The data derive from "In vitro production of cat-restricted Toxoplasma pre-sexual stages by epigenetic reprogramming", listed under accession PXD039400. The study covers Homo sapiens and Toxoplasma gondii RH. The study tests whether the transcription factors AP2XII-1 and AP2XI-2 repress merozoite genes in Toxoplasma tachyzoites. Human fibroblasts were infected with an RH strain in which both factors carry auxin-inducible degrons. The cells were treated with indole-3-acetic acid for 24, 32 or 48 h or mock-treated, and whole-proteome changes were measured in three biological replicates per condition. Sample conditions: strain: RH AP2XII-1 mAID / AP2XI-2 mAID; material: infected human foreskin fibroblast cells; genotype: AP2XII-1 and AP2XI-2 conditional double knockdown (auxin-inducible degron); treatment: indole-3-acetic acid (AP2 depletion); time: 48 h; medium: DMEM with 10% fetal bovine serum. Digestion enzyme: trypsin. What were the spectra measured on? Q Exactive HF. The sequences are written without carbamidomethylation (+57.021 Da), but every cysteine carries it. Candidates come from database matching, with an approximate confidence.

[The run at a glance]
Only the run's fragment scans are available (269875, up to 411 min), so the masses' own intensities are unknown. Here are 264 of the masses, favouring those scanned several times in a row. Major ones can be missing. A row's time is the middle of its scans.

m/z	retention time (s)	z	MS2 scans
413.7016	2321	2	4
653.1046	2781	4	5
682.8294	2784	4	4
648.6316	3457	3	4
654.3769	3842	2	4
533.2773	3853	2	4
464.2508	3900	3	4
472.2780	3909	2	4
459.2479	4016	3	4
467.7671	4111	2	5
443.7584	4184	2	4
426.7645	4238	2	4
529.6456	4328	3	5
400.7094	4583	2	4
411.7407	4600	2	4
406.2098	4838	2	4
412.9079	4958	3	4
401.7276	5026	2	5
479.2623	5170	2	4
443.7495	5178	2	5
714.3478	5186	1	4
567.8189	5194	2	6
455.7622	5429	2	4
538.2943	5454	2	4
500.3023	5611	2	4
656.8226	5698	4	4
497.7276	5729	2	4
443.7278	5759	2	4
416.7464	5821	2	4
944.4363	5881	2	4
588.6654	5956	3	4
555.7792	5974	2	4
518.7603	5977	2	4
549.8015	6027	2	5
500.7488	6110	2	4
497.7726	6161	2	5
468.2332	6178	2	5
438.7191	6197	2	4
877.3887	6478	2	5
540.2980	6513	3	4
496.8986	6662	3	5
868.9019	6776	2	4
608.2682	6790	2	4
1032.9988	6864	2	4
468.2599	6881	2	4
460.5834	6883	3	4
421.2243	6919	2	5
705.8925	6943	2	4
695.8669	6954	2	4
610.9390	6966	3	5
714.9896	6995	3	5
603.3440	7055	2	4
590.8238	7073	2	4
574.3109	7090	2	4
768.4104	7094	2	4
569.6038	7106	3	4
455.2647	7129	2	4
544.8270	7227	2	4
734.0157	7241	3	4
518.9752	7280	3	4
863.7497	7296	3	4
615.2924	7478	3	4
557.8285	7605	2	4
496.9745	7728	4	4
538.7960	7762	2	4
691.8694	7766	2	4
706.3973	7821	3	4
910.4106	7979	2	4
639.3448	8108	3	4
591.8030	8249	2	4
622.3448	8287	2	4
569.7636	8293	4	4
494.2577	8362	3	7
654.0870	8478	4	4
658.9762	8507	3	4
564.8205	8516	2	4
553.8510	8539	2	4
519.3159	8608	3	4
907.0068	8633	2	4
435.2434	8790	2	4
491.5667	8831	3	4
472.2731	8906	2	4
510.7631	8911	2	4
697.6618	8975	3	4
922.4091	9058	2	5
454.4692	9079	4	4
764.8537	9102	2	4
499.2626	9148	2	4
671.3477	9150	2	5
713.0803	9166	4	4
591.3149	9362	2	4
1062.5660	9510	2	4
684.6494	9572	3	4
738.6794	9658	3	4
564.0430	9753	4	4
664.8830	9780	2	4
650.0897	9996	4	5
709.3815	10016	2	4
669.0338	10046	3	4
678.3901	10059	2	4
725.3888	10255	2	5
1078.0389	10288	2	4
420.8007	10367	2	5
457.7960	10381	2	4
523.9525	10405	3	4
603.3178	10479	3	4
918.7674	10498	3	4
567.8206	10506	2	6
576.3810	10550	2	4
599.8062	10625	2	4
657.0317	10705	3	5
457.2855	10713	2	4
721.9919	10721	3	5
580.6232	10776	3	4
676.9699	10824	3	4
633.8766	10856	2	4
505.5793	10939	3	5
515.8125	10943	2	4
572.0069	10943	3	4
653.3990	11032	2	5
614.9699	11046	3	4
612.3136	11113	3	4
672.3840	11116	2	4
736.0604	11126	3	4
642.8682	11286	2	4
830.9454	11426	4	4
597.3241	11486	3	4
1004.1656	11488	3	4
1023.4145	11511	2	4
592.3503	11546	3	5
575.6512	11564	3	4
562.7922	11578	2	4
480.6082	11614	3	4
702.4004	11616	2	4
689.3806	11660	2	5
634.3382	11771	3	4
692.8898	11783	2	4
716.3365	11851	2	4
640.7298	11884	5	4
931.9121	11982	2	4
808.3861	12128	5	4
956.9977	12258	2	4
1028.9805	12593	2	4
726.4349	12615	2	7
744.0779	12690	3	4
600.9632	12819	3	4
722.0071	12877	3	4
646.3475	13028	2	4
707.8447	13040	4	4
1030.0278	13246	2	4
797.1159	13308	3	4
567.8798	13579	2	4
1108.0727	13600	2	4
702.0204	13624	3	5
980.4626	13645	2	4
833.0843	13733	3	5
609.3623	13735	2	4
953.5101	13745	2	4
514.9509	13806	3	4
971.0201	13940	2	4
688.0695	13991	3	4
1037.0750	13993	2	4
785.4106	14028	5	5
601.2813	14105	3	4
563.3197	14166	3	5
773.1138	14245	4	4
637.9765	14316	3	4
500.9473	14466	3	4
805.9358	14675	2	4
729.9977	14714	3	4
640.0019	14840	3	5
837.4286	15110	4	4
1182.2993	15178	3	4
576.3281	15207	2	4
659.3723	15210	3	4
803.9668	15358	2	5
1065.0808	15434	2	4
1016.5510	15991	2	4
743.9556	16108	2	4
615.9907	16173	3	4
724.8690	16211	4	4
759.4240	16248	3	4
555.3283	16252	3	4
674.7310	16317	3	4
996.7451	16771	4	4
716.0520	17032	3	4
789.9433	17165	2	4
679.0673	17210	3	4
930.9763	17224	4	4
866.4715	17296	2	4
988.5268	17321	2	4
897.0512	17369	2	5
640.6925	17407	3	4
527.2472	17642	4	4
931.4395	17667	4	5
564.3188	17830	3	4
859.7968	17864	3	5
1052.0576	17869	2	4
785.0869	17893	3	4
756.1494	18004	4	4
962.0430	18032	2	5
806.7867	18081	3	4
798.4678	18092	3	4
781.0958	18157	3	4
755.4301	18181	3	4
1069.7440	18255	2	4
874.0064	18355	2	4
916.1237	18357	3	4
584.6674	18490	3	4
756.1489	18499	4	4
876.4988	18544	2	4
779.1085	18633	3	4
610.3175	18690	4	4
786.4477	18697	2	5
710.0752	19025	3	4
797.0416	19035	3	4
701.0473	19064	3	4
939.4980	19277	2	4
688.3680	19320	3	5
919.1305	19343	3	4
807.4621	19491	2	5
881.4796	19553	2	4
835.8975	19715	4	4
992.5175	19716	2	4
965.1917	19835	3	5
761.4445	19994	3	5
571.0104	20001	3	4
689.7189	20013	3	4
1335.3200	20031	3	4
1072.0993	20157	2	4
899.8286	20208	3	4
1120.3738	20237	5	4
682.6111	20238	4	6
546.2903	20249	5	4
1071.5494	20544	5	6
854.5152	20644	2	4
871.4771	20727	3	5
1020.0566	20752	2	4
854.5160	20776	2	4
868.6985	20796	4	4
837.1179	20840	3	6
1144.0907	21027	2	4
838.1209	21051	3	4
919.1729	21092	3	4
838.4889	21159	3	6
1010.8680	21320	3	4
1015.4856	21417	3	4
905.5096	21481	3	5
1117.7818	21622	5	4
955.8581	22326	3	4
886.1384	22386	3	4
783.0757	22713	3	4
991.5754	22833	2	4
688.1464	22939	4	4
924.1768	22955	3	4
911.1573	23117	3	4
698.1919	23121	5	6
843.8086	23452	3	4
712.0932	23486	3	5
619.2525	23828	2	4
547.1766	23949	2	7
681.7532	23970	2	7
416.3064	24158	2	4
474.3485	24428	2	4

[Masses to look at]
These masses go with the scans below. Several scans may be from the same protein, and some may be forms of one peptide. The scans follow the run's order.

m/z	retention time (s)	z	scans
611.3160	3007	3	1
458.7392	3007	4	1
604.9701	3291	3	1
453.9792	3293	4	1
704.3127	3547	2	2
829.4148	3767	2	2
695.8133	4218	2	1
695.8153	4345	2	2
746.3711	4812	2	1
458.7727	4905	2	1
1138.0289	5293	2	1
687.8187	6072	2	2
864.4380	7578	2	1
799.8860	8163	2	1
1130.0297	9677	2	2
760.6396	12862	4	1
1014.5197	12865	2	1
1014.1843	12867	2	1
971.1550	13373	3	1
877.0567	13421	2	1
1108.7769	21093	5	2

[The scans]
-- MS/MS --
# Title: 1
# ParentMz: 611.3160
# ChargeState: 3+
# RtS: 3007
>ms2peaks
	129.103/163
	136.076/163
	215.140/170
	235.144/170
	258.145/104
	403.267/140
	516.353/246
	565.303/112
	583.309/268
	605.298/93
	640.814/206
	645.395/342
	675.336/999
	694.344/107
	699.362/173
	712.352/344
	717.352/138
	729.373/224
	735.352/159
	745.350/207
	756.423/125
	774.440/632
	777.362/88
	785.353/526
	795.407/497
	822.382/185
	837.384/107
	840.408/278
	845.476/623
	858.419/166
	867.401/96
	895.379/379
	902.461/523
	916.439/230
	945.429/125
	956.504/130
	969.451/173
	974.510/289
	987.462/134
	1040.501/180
Peak identities:
129.103,y1-H2O
215.140,a2
258.145,y2-NH3
403.267,y3
516.353,y4
583.309,b5-H2O
645.395,y5
712.352,b6-H2O
756.423,y6-H2O
774.440,y6
795.407,y13++
840.408,b7-H2O
845.476,y7
858.419,b7
956.504,y8-H2O
969.451,b8-H2O
974.510,y8
987.462,b8
1040.501,b9-H2O
Best hit: ELTKEEQEAEELKQK
Confidence: very strong, 99%
Also possible: none close
From: Hsp70-Hsp90 organising protein (BN1205_055940, V4Z8C9, Toxoplasma gondii)

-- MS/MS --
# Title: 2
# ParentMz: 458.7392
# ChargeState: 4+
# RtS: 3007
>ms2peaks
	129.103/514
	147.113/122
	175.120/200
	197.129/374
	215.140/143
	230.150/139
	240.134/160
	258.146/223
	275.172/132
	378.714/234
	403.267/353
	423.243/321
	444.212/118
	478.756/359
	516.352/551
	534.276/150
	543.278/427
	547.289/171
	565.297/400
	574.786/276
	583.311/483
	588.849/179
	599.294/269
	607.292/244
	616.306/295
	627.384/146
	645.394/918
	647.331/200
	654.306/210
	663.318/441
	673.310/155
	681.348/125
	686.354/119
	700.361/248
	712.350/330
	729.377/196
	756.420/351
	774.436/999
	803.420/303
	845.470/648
Same neutral mass as scan 1, at another charge and at about the same time. Shared peaks include that scan's y3, y4, y5, y6 and y7.
Peak identities:
129.103,y1-H2O
147.113,y1
215.140,a2
230.150,internal TK
258.146,y2-NH3
275.172,y2
378.714,y6-H2O++
403.267,y3
423.243,y7++
478.756,y8-H2O++
516.352,y4
543.278,y9-NH3++
583.311,b5-H2O
627.384,y5-H2O
645.394,y5
712.350,b6-H2O
756.420,y6-H2O
774.436,y6
845.470,y7
Best hit: ELTKEEQEAEELKQK
Confidence: very strong, 99%
Also possible: none close
From: Hsp70-Hsp90 organising protein (BN1205_055940, V4Z8C9, Toxoplasma gondii)

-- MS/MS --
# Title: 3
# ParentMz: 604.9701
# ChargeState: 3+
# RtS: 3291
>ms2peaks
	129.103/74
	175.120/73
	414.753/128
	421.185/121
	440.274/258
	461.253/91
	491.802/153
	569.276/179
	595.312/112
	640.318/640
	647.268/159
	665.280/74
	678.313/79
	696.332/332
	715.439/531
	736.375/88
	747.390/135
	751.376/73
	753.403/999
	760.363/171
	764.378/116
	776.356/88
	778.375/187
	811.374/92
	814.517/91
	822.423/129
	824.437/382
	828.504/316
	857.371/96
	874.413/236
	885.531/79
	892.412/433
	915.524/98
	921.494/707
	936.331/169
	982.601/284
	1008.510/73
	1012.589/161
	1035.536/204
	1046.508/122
Peak identities:
175.120,y1
461.253,y8++
569.276,y4
640.318,y5
647.268,b5-H2O
665.280,b5
736.375,y6-NH3
751.376,b13++
753.403,y6
760.363,b6-H2O
778.375,b6
811.374,b14-NH3++
824.437,y7
892.412,b7
921.494,y8
1035.536,y9
Best hit: EKEDYINPALAEQHR
Confidence: very strong, 99%
Also possible: none close
From: Hsp70-Hsp90 organising protein (BN1205_055940, V4Z8C9, Toxoplasma gondii)

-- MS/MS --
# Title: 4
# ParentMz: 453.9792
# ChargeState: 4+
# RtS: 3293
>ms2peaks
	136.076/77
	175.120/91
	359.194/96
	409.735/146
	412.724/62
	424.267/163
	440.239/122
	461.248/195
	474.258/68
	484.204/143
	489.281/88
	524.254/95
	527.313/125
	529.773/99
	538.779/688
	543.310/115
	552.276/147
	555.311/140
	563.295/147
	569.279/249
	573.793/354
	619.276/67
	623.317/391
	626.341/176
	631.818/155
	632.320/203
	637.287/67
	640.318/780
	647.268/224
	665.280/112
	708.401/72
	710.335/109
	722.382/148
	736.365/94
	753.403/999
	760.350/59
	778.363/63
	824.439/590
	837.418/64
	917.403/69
The same neutral mass as scan 3, in a different charge state and at about the same time. Recurring here: that scan's b5, b6, y1, y4, y5, y6, y7 and y8++.
Peak identities:
136.076,immonium Y
175.120,y1
359.194,a3
412.724,y7++
440.239,y3
461.248,y8++
484.204,b4-H2O
569.279,y4
637.287,a5
640.318,y5
647.268,b5-H2O
665.280,b5
753.403,y6
760.350,b6-H2O
778.363,b6
824.439,y7
Best hit: EKEDYINPALAEQHR
Confidence: very strong, 99%
Also possible: none close
From: Hsp70-Hsp90 organising protein (BN1205_055940, V4Z8C9, Toxoplasma gondii)

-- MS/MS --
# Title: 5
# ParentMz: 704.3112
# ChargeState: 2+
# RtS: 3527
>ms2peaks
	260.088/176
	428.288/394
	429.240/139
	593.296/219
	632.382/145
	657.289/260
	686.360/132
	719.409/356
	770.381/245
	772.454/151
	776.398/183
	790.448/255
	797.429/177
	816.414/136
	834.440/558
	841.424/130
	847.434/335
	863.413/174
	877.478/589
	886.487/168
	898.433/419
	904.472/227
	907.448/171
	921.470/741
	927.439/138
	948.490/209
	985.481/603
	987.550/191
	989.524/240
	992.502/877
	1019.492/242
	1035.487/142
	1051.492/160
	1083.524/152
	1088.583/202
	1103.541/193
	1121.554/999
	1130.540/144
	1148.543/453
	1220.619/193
Peak identities:
260.088,b3
593.296,y5-CH4SO
657.289,y5
770.381,y6
834.440,y8-CH4SO
841.424,y7
898.433,y8
921.470,y9-CH4SO
985.481,y9
1130.540,y10-H2O
1148.543,y10
Best hit: SGDYSGAIAM(ox)YEK
Confidence: very strong, 99%
Also possible: none close
From: Hsp70-Hsp90 organising protein (BN1205_055940, V4Z8C9, Toxoplasma gondii)
Likely interfering peptide: ANVEDSASGSLSLR, 2+, precursor 703.35. Ions: y7 719.409, y8 790.448, y9 877.478, y10 992.502, y11 1121.554, y12 1220.619

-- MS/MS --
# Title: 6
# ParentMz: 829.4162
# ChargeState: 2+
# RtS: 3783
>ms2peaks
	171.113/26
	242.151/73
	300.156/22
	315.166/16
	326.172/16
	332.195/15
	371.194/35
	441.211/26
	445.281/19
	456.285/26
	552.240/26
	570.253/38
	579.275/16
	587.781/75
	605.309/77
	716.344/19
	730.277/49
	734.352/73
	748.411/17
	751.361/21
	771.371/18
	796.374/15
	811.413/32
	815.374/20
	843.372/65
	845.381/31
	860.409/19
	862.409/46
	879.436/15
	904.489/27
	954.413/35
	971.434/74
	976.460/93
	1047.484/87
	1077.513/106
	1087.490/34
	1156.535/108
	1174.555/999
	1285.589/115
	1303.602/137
Peak identities:
171.113,b2
242.151,b3
315.166,y3-NH3
332.195,y3
441.211,internal PTNQ
445.281,y4
570.253,internal PTNQE
579.275,y10-NH3++
587.781,y10++
605.309,y5
716.344,y6-H2O
734.352,y6
845.381,y7-NH3
862.409,y7
976.460,y8
1077.513,y9
1156.535,y10-H2O
1174.555,y10
1285.589,y11-H2O
1303.602,y11
Best hit: GLALEPTNQECIQGK
Confidence: very strong, 99%
Also possible: none close
From: Hsp70-Hsp90 organising protein (BN1205_055940, V4Z8C9, Toxoplasma gondii)

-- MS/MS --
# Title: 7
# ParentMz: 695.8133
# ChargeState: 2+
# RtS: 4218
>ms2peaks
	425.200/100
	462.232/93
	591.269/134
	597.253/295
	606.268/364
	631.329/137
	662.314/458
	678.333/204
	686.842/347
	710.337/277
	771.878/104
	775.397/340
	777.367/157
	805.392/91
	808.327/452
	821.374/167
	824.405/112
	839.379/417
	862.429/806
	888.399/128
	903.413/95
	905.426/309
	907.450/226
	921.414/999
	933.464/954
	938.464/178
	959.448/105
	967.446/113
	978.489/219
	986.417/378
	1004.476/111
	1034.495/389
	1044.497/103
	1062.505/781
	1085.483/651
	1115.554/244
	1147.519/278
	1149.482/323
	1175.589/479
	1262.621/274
Peak identities:
425.200,y3
597.253,y5
710.337,y6
821.374,y7-H2O
839.379,y7
986.417,y8
1085.483,y9-CH4SO
1149.482,y9
Best hit: AAVYM(ox)ELGDYDK
Confidence: very strong, 99%
Also possible: none close
From: Hsp70-Hsp90 organising protein (BN1205_055940, V4Z8C9, Toxoplasma gondii)
Likely interfering peptide: QSLEASLAETEGR, 2+, precursor 695.85. Ions: y4 462.232, y6 662.314, y7 775.397, y8 862.429, y9 933.464, y10 1062.505, y11 1175.589, y12 1262.621

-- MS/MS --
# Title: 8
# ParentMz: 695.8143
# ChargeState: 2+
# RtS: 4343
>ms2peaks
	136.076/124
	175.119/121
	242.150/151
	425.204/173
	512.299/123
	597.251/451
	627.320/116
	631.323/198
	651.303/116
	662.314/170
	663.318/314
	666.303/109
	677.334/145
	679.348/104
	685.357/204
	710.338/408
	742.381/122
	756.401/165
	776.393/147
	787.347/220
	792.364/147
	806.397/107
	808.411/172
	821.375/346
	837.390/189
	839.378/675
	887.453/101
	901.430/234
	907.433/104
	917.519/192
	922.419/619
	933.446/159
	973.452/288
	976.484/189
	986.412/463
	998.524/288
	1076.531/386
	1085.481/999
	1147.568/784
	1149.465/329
The same precursor as scan 7, but 2 min later. Recurring here: scan 7's y3, y5, y6, y7, y8 and y9.
Peak identities:
136.076,immonium Y
242.150,b3
425.204,y3
597.251,y5
710.338,y6
821.375,y7-H2O
839.378,y7
922.419,y8-CH4SO
986.412,y8
1085.481,y9-CH4SO
1149.465,y9
Best hit: AAVYM(ox)ELGDYDK
Confidence: very strong, 99%
Also possible: none close
From: Hsp70-Hsp90 organising protein (BN1205_055940, V4Z8C9, Toxoplasma gondii)

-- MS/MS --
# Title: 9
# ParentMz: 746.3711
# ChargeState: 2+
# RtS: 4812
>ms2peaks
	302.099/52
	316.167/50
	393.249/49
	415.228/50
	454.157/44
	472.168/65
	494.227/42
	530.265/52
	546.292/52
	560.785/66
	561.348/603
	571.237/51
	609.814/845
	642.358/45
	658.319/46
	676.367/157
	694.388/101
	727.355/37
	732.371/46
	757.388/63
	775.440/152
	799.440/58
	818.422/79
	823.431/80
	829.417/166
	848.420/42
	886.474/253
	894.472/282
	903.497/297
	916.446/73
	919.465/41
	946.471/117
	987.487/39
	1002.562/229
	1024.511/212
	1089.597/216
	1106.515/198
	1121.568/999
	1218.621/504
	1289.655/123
Peak identities:
302.099,b3
316.167,internal PAF
393.249,y3
472.168,b5-H2O
561.348,y5
571.237,b6-H2O
676.367,y6
775.440,y7
886.474,y8-NH3
903.497,y8
1002.562,y9
1089.597,y10
Best hit: DADTSVQVDPAFVK
Confidence: very strong, 99%
Also possible: none close
From: Hsp70-Hsp90 organising protein (BN1205_055940, V4Z8C9, Toxoplasma gondii)

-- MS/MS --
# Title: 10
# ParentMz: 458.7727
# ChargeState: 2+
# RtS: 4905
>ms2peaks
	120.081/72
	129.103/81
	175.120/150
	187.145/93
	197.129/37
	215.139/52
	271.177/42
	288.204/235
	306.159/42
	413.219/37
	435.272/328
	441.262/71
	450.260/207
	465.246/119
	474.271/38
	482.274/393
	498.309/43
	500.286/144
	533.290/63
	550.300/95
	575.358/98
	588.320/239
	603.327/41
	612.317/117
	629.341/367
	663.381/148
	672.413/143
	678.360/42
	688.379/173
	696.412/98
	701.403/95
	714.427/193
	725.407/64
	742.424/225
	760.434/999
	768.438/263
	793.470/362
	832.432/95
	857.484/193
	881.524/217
Peak identities:
120.081,immonium F
175.120,y1
271.177,y2-NH3
288.204,y2
435.272,y3
450.260,p-NH3++
465.246,b4-NH3
482.274,b4
550.300,y4
612.317,b5-NH3
629.341,b5
663.381,y5
714.427,a6
725.407,b6-NH3
742.424,b6
760.434,y6
Best hit: RPLDFLR
Confidence: very strong, 99%
Also possible: none close
From: Casein kinase substrate phosphoprotein PP28 domain-containing protein (BN1205_062890, A0A0F7V7M9, Toxoplasma gondii)

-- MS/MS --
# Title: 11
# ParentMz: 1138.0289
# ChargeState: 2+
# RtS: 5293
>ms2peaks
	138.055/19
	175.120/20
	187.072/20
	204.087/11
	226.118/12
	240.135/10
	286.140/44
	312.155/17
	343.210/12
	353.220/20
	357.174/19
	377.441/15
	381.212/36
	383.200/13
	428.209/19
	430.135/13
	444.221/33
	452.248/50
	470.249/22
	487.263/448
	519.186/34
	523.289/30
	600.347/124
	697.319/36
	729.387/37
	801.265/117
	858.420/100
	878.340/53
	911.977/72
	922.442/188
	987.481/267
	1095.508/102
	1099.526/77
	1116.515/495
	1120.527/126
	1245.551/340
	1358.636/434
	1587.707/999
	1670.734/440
Peak identities:
175.120,y1
187.072,b2
226.118,internal PQ
286.140,b3
381.212,b4-H2O
452.248,b5-H2O
487.263,y4
523.289,b6-H2O
600.347,y5
729.387,y6
858.420,y7
987.481,y8
1116.515,y9
1245.551,y10
1358.636,y11
1587.707,y14
Best hit: EGVIAAM(ox)GGDLEEEEELPQSR
Confidence: very strong, 99%
Also possible: none close
From: Hsp70-Hsp90 organising protein (BN1205_055940, V4Z8C9, Toxoplasma gondii)

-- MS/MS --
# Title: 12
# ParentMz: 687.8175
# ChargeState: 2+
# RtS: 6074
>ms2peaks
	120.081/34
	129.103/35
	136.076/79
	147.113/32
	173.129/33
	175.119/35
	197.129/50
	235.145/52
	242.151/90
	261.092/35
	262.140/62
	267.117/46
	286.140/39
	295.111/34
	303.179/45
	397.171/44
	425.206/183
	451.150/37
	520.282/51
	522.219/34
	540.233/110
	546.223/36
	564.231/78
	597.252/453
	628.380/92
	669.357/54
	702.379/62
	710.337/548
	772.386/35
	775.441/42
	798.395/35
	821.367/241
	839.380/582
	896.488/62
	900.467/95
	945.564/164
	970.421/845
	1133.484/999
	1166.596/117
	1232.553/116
Relative to scan 7, this peptide measures about 15.99 Da lighter. The peaks in common include that scan's y3, y5, y6 and y7. Shifted by that mass: scan 7's y8 to 970.421, y9 to 1133.484.
Peak identities:
129.103,y1-H2O
136.076,immonium Y
147.113,y1
242.151,b3
261.092,internal ME
262.140,y2
267.117,internal YM-CO
286.140,internal LGD
295.111,internal YM
425.206,y3
451.150,internal GDYD
522.219,y4-H2O
540.233,y4
597.252,y5
710.337,y6
821.367,y7-H2O
839.380,y7
970.421,y8
1133.484,y9
1232.553,y10
Best hit: AAVYMELGDYDK
Confidence: very strong, 99%
Also possible: none close
From: Hsp70-Hsp90 organising protein (BN1205_055940, V4Z8C9, Toxoplasma gondii)

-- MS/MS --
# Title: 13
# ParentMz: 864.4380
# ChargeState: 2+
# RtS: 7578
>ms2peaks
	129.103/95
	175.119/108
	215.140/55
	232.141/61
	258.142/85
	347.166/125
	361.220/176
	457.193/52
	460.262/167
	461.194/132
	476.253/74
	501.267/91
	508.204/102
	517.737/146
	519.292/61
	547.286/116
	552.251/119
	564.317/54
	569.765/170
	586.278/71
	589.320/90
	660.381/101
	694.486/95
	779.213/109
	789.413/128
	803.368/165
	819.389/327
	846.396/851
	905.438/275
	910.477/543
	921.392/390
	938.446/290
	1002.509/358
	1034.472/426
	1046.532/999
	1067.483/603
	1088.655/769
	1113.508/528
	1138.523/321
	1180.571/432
Peak identities:
129.103,y1-H2O
258.142,y2-H2O
476.253,b4
519.292,a5
547.286,b5
569.765,b10++
589.320,y5
660.381,b6
789.413,b7
938.446,y8
1067.483,y9
1138.523,b10
1180.571,y10
Best hit: KFEAALEAYDEAIEK at M+1
Confidence: moderate, 75%
Also possible: something unlisted (very weak, 25%)
From: Hsp70-Hsp90 organising protein (BN1205_055940, V4Z8C9, Toxoplasma gondii), if the peptide is right

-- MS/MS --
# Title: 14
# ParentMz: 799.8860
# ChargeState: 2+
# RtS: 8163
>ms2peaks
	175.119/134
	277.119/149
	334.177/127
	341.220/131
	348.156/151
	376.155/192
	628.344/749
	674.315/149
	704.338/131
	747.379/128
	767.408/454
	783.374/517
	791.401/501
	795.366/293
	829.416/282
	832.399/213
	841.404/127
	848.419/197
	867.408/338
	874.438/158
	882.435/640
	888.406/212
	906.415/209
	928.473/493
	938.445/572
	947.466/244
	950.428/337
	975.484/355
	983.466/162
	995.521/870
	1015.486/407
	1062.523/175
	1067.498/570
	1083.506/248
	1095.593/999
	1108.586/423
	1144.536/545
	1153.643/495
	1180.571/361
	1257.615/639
Peak identities:
277.119,b2
348.156,b3
704.338,y6
867.408,y7
938.445,y8
1067.498,y9
1180.571,y10
Best hit: FEAALEAYDEAIEK
Confidence: very strong, 99%
Also possible: none close
From: Hsp70-Hsp90 organising protein (BN1205_055940, V4Z8C9, Toxoplasma gondii)

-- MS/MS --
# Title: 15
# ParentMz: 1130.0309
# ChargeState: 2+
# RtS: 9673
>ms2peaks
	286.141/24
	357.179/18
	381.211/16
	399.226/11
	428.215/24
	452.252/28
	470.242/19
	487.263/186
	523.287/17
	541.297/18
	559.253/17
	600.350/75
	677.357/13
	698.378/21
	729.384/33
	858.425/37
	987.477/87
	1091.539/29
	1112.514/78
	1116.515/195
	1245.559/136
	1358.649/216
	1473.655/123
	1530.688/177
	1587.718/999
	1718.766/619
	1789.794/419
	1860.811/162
Compared with scan 11, the neutral mass is about 16.00 Da lighter. The peaks in common include that scan's y5, y6, y7, y8, y9, y10, y11 and y14.
Peak identities:
286.141,b3
381.211,b4-H2O
399.226,b4
452.252,b5-H2O
470.242,y4-NH3
487.263,y4
523.287,b6-H2O
541.297,b6
600.350,y5
729.384,y6
858.425,y7
987.477,y8
1116.515,y9
1245.559,y10
1358.649,y11
1473.655,y12
1530.688,b15
1587.718,y14
1718.766,y15
1789.794,y16
1860.811,y17
Best hit: EGVIAAMGGDLEEEEELPQSR
Confidence: very strong, 99%
Also possible: none close
From: Hsp70-Hsp90 organising protein (BN1205_055940, V4Z8C9, Toxoplasma gondii)

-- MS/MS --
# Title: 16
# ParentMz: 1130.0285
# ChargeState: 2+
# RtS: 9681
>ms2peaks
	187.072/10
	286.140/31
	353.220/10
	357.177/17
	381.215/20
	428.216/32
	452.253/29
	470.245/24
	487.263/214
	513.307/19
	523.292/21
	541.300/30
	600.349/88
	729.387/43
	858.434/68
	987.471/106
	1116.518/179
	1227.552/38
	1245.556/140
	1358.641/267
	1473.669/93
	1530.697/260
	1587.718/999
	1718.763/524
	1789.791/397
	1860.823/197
The same precursor as scan 15 and at about the same time. Shared peaks include that scan's y9, y10, y11, y12, y14, y15, y16 and y17.
Peak identities:
187.072,b2
286.140,b3
381.215,b4-H2O
452.253,b5-H2O
487.263,y4
513.307,a6
523.292,b6-H2O
541.300,b6
600.349,y5
729.387,y6
858.434,y7
987.471,y8
1116.518,y9
1227.552,y10-H2O
1245.556,y10
1358.641,y11
1473.669,y12
1530.697,y13
1587.718,y14
1718.763,y15
1789.791,y16
1860.823,y17
Best hit: EGVIAAMGGDLEEEEELPQSR
Confidence: very strong, 99%
Also possible: none close
From: Hsp70-Hsp90 organising protein (BN1205_055940, V4Z8C9, Toxoplasma gondii)

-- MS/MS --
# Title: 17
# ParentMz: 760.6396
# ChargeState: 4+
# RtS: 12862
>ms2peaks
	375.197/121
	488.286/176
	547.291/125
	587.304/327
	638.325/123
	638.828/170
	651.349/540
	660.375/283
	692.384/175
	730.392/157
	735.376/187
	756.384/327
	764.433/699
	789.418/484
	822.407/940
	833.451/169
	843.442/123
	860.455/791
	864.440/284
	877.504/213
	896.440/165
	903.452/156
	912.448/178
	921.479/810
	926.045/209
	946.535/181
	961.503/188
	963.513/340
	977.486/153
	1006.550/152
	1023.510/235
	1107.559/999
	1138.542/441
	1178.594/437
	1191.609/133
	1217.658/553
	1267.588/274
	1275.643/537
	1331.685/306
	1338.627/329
Peak identities:
375.197,y3
488.286,y4
547.291,b5
651.349,y5
660.375,b6
730.392,y12++
756.384,p-NH3++++
764.433,y6
789.418,b7
860.455,b8
1006.550,y8
1023.510,b9
1138.542,b10
1217.658,y10
1267.588,b11
1331.685,y11
1338.627,b12
Best hit: KFEAALEAYDEAIEKNPNEILYLNNK
Confidence: very strong, 99%
Also possible: none close
From: Hsp70-Hsp90 organising protein (BN1205_055940, V4Z8C9, Toxoplasma gondii)

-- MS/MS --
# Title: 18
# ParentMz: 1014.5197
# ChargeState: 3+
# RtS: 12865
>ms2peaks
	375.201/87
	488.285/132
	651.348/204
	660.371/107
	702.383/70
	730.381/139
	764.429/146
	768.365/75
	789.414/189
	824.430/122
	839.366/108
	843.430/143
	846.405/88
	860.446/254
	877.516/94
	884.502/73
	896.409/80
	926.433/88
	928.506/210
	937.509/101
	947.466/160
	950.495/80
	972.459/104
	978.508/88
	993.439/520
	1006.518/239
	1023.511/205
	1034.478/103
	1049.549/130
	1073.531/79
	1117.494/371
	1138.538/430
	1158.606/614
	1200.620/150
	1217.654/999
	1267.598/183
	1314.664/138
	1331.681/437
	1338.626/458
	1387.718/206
Peak identities:
375.201,y3
488.285,y4
651.348,y5
660.371,b6
730.381,internal PNEILY
764.429,y6
789.414,b7
843.430,b8-NH3
846.405,b15-NH3++
860.446,b8
877.516,y7
1023.511,b9
1138.538,b10
1200.620,y10-NH3
1217.654,y10
1267.598,b11
1314.664,y11-NH3
1331.681,y11
1338.626,b12
Best hit: KFEAALEAYDEAIEKNPNEILYLNNK at M+2
Confidence: very strong, 99%
Also possible: none close
From: Hsp70-Hsp90 organising protein (BN1205_055940, V4Z8C9, Toxoplasma gondii)

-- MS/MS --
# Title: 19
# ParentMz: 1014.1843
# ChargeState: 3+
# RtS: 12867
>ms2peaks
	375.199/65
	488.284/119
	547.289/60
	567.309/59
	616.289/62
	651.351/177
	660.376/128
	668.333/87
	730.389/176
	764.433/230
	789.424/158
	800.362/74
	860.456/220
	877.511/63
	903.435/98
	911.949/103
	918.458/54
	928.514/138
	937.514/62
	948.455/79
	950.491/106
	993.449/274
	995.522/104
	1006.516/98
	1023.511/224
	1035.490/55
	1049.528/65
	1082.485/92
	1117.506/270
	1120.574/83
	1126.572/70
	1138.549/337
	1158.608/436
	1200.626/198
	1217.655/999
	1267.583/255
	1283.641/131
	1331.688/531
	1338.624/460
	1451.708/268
Peak identities:
375.199,y3
488.284,y4
547.289,b5
651.351,y5
660.376,b6
730.389,y12++
764.433,y6
789.424,b7
860.456,b8
877.511,y7
903.435,b16-NH3++
911.949,b16++
995.522,a9
1023.511,b9
1138.549,b10
1200.626,y10-NH3
1217.655,y10
1267.583,b11
1331.688,y11
1338.624,b12
1451.708,b13
Best hit: KFEAALEAYDEAIEKNPNEILYLNNK at M+1
Confidence: very strong, 99%
Also possible: none close
From: Hsp70-Hsp90 organising protein (BN1205_055940, V4Z8C9, Toxoplasma gondii)

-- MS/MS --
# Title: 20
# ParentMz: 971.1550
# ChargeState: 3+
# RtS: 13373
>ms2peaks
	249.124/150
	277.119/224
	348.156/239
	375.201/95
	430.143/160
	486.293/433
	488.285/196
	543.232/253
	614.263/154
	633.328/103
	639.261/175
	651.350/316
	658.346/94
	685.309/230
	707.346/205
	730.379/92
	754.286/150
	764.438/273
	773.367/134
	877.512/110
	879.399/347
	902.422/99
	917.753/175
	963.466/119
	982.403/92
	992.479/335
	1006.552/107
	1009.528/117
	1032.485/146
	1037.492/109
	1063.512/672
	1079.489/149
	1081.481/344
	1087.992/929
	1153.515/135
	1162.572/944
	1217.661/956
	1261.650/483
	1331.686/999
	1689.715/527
Relative to scan 17, this peptide measures about 128.09 Da lighter. Recurring here: scan 17's y3, y4, y5, y6, y8, y10 and y11.
Peak identities:
249.124,a2
277.119,b2
348.156,b3
375.201,y3
488.285,y4
651.350,y5
730.379,internal PNEILY
764.438,y6
877.512,y7
1006.552,y8
1217.661,y10
1331.686,y11
Best hit: FEAALEAYDEAIEKNPNEILYLNNK
Confidence: strong, 90%
Also possible: none close
From: Hsp70-Hsp90 organising protein (BN1205_055940, V4Z8C9, Toxoplasma gondii)

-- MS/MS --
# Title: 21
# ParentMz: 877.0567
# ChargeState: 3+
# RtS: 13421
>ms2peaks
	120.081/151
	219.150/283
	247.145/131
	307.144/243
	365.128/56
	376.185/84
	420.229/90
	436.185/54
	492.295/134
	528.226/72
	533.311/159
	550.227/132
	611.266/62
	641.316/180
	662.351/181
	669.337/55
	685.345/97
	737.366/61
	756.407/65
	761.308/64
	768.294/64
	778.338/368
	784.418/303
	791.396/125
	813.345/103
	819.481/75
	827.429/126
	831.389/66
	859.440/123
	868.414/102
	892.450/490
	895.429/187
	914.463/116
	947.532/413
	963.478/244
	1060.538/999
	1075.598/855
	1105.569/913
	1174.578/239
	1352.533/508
Peak identities: none made
Best hit: unassigned

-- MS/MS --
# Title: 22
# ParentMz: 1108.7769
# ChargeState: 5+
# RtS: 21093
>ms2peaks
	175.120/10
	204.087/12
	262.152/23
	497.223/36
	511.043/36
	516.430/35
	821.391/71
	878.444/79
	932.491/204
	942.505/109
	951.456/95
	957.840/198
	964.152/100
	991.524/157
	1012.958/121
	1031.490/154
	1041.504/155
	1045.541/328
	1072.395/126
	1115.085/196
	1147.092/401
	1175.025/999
Peak identities: none made
Best hit: no reliable match

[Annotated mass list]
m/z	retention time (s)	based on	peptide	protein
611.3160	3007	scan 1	ELTKEEQEAEELKQK	Hsp70-Hsp90 organising protein (V4Z8C9)
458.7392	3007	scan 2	ELTKEEQEAEELKQK	Hsp70-Hsp90 organising protein (V4Z8C9)
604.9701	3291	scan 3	EKEDYINPALAEQHR	Hsp70-Hsp90 organising protein (V4Z8C9)
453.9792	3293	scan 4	EKEDYINPALAEQHR	Hsp70-Hsp90 organising protein (V4Z8C9)
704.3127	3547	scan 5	SGDYSGAIAM(ox)YEK	Hsp70-Hsp90 organising protein (V4Z8C9)
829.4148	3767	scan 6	GLALEPTNQECIQGK	Hsp70-Hsp90 organising protein (V4Z8C9)
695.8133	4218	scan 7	AAVYM(ox)ELGDYDK	Hsp70-Hsp90 organising protein (V4Z8C9)
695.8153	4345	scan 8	AAVYM(ox)ELGDYDK	Hsp70-Hsp90 organising protein (V4Z8C9)
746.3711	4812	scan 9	DADTSVQVDPAFVK	Hsp70-Hsp90 organising protein (V4Z8C9)
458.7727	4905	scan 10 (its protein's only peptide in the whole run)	RPLDFLR	Casein kinase substrate phosphoprotein PP28 domain-containing protein (A0A0F7V7M9) (rests on one peptide)
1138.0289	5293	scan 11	EGVIAAM(ox)GGDLEEEEELPQSR	Hsp70-Hsp90 organising protein (V4Z8C9)
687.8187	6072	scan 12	AAVYMELGDYDK	Hsp70-Hsp90 organising protein (V4Z8C9)
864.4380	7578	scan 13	KFEAALEAYDEAIEK at M+1 (uncertain)	Hsp70-Hsp90 organising protein (V4Z8C9), if the peptide is right
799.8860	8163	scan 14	FEAALEAYDEAIEK	Hsp70-Hsp90 organising protein (V4Z8C9)
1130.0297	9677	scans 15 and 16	EGVIAAMGGDLEEEEELPQSR	Hsp70-Hsp90 organising protein (V4Z8C9)
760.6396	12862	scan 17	KFEAALEAYDEAIEKNPNEILYLNNK	Hsp70-Hsp90 organising protein (V4Z8C9)
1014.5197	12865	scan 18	KFEAALEAYDEAIEKNPNEILYLNNK at M+2	Hsp70-Hsp90 organising protein (V4Z8C9)
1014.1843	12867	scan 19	KFEAALEAYDEAIEKNPNEILYLNNK at M+1	Hsp70-Hsp90 organising protein (V4Z8C9)
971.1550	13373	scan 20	FEAALEAYDEAIEKNPNEILYLNNK	Hsp70-Hsp90 organising protein (V4Z8C9)
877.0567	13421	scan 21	unknown	-
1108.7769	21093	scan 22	unknown	-

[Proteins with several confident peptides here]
- Scans 1, 2, 3, 4, 5, 6, 7, 8, 9, 11, 12, 14, 15, 16, 17, 18, 19 and 20: 10 peptides of Hsp70-Hsp90 organising protein (BN1205_055940, V4Z8C9, Toxoplasma gondii). These scans cover residues 185-205, 236-250, 259-296, 332-344, 369-383, 435-448 and 473-487 of its 565 residues. Scan 13 may belong here too.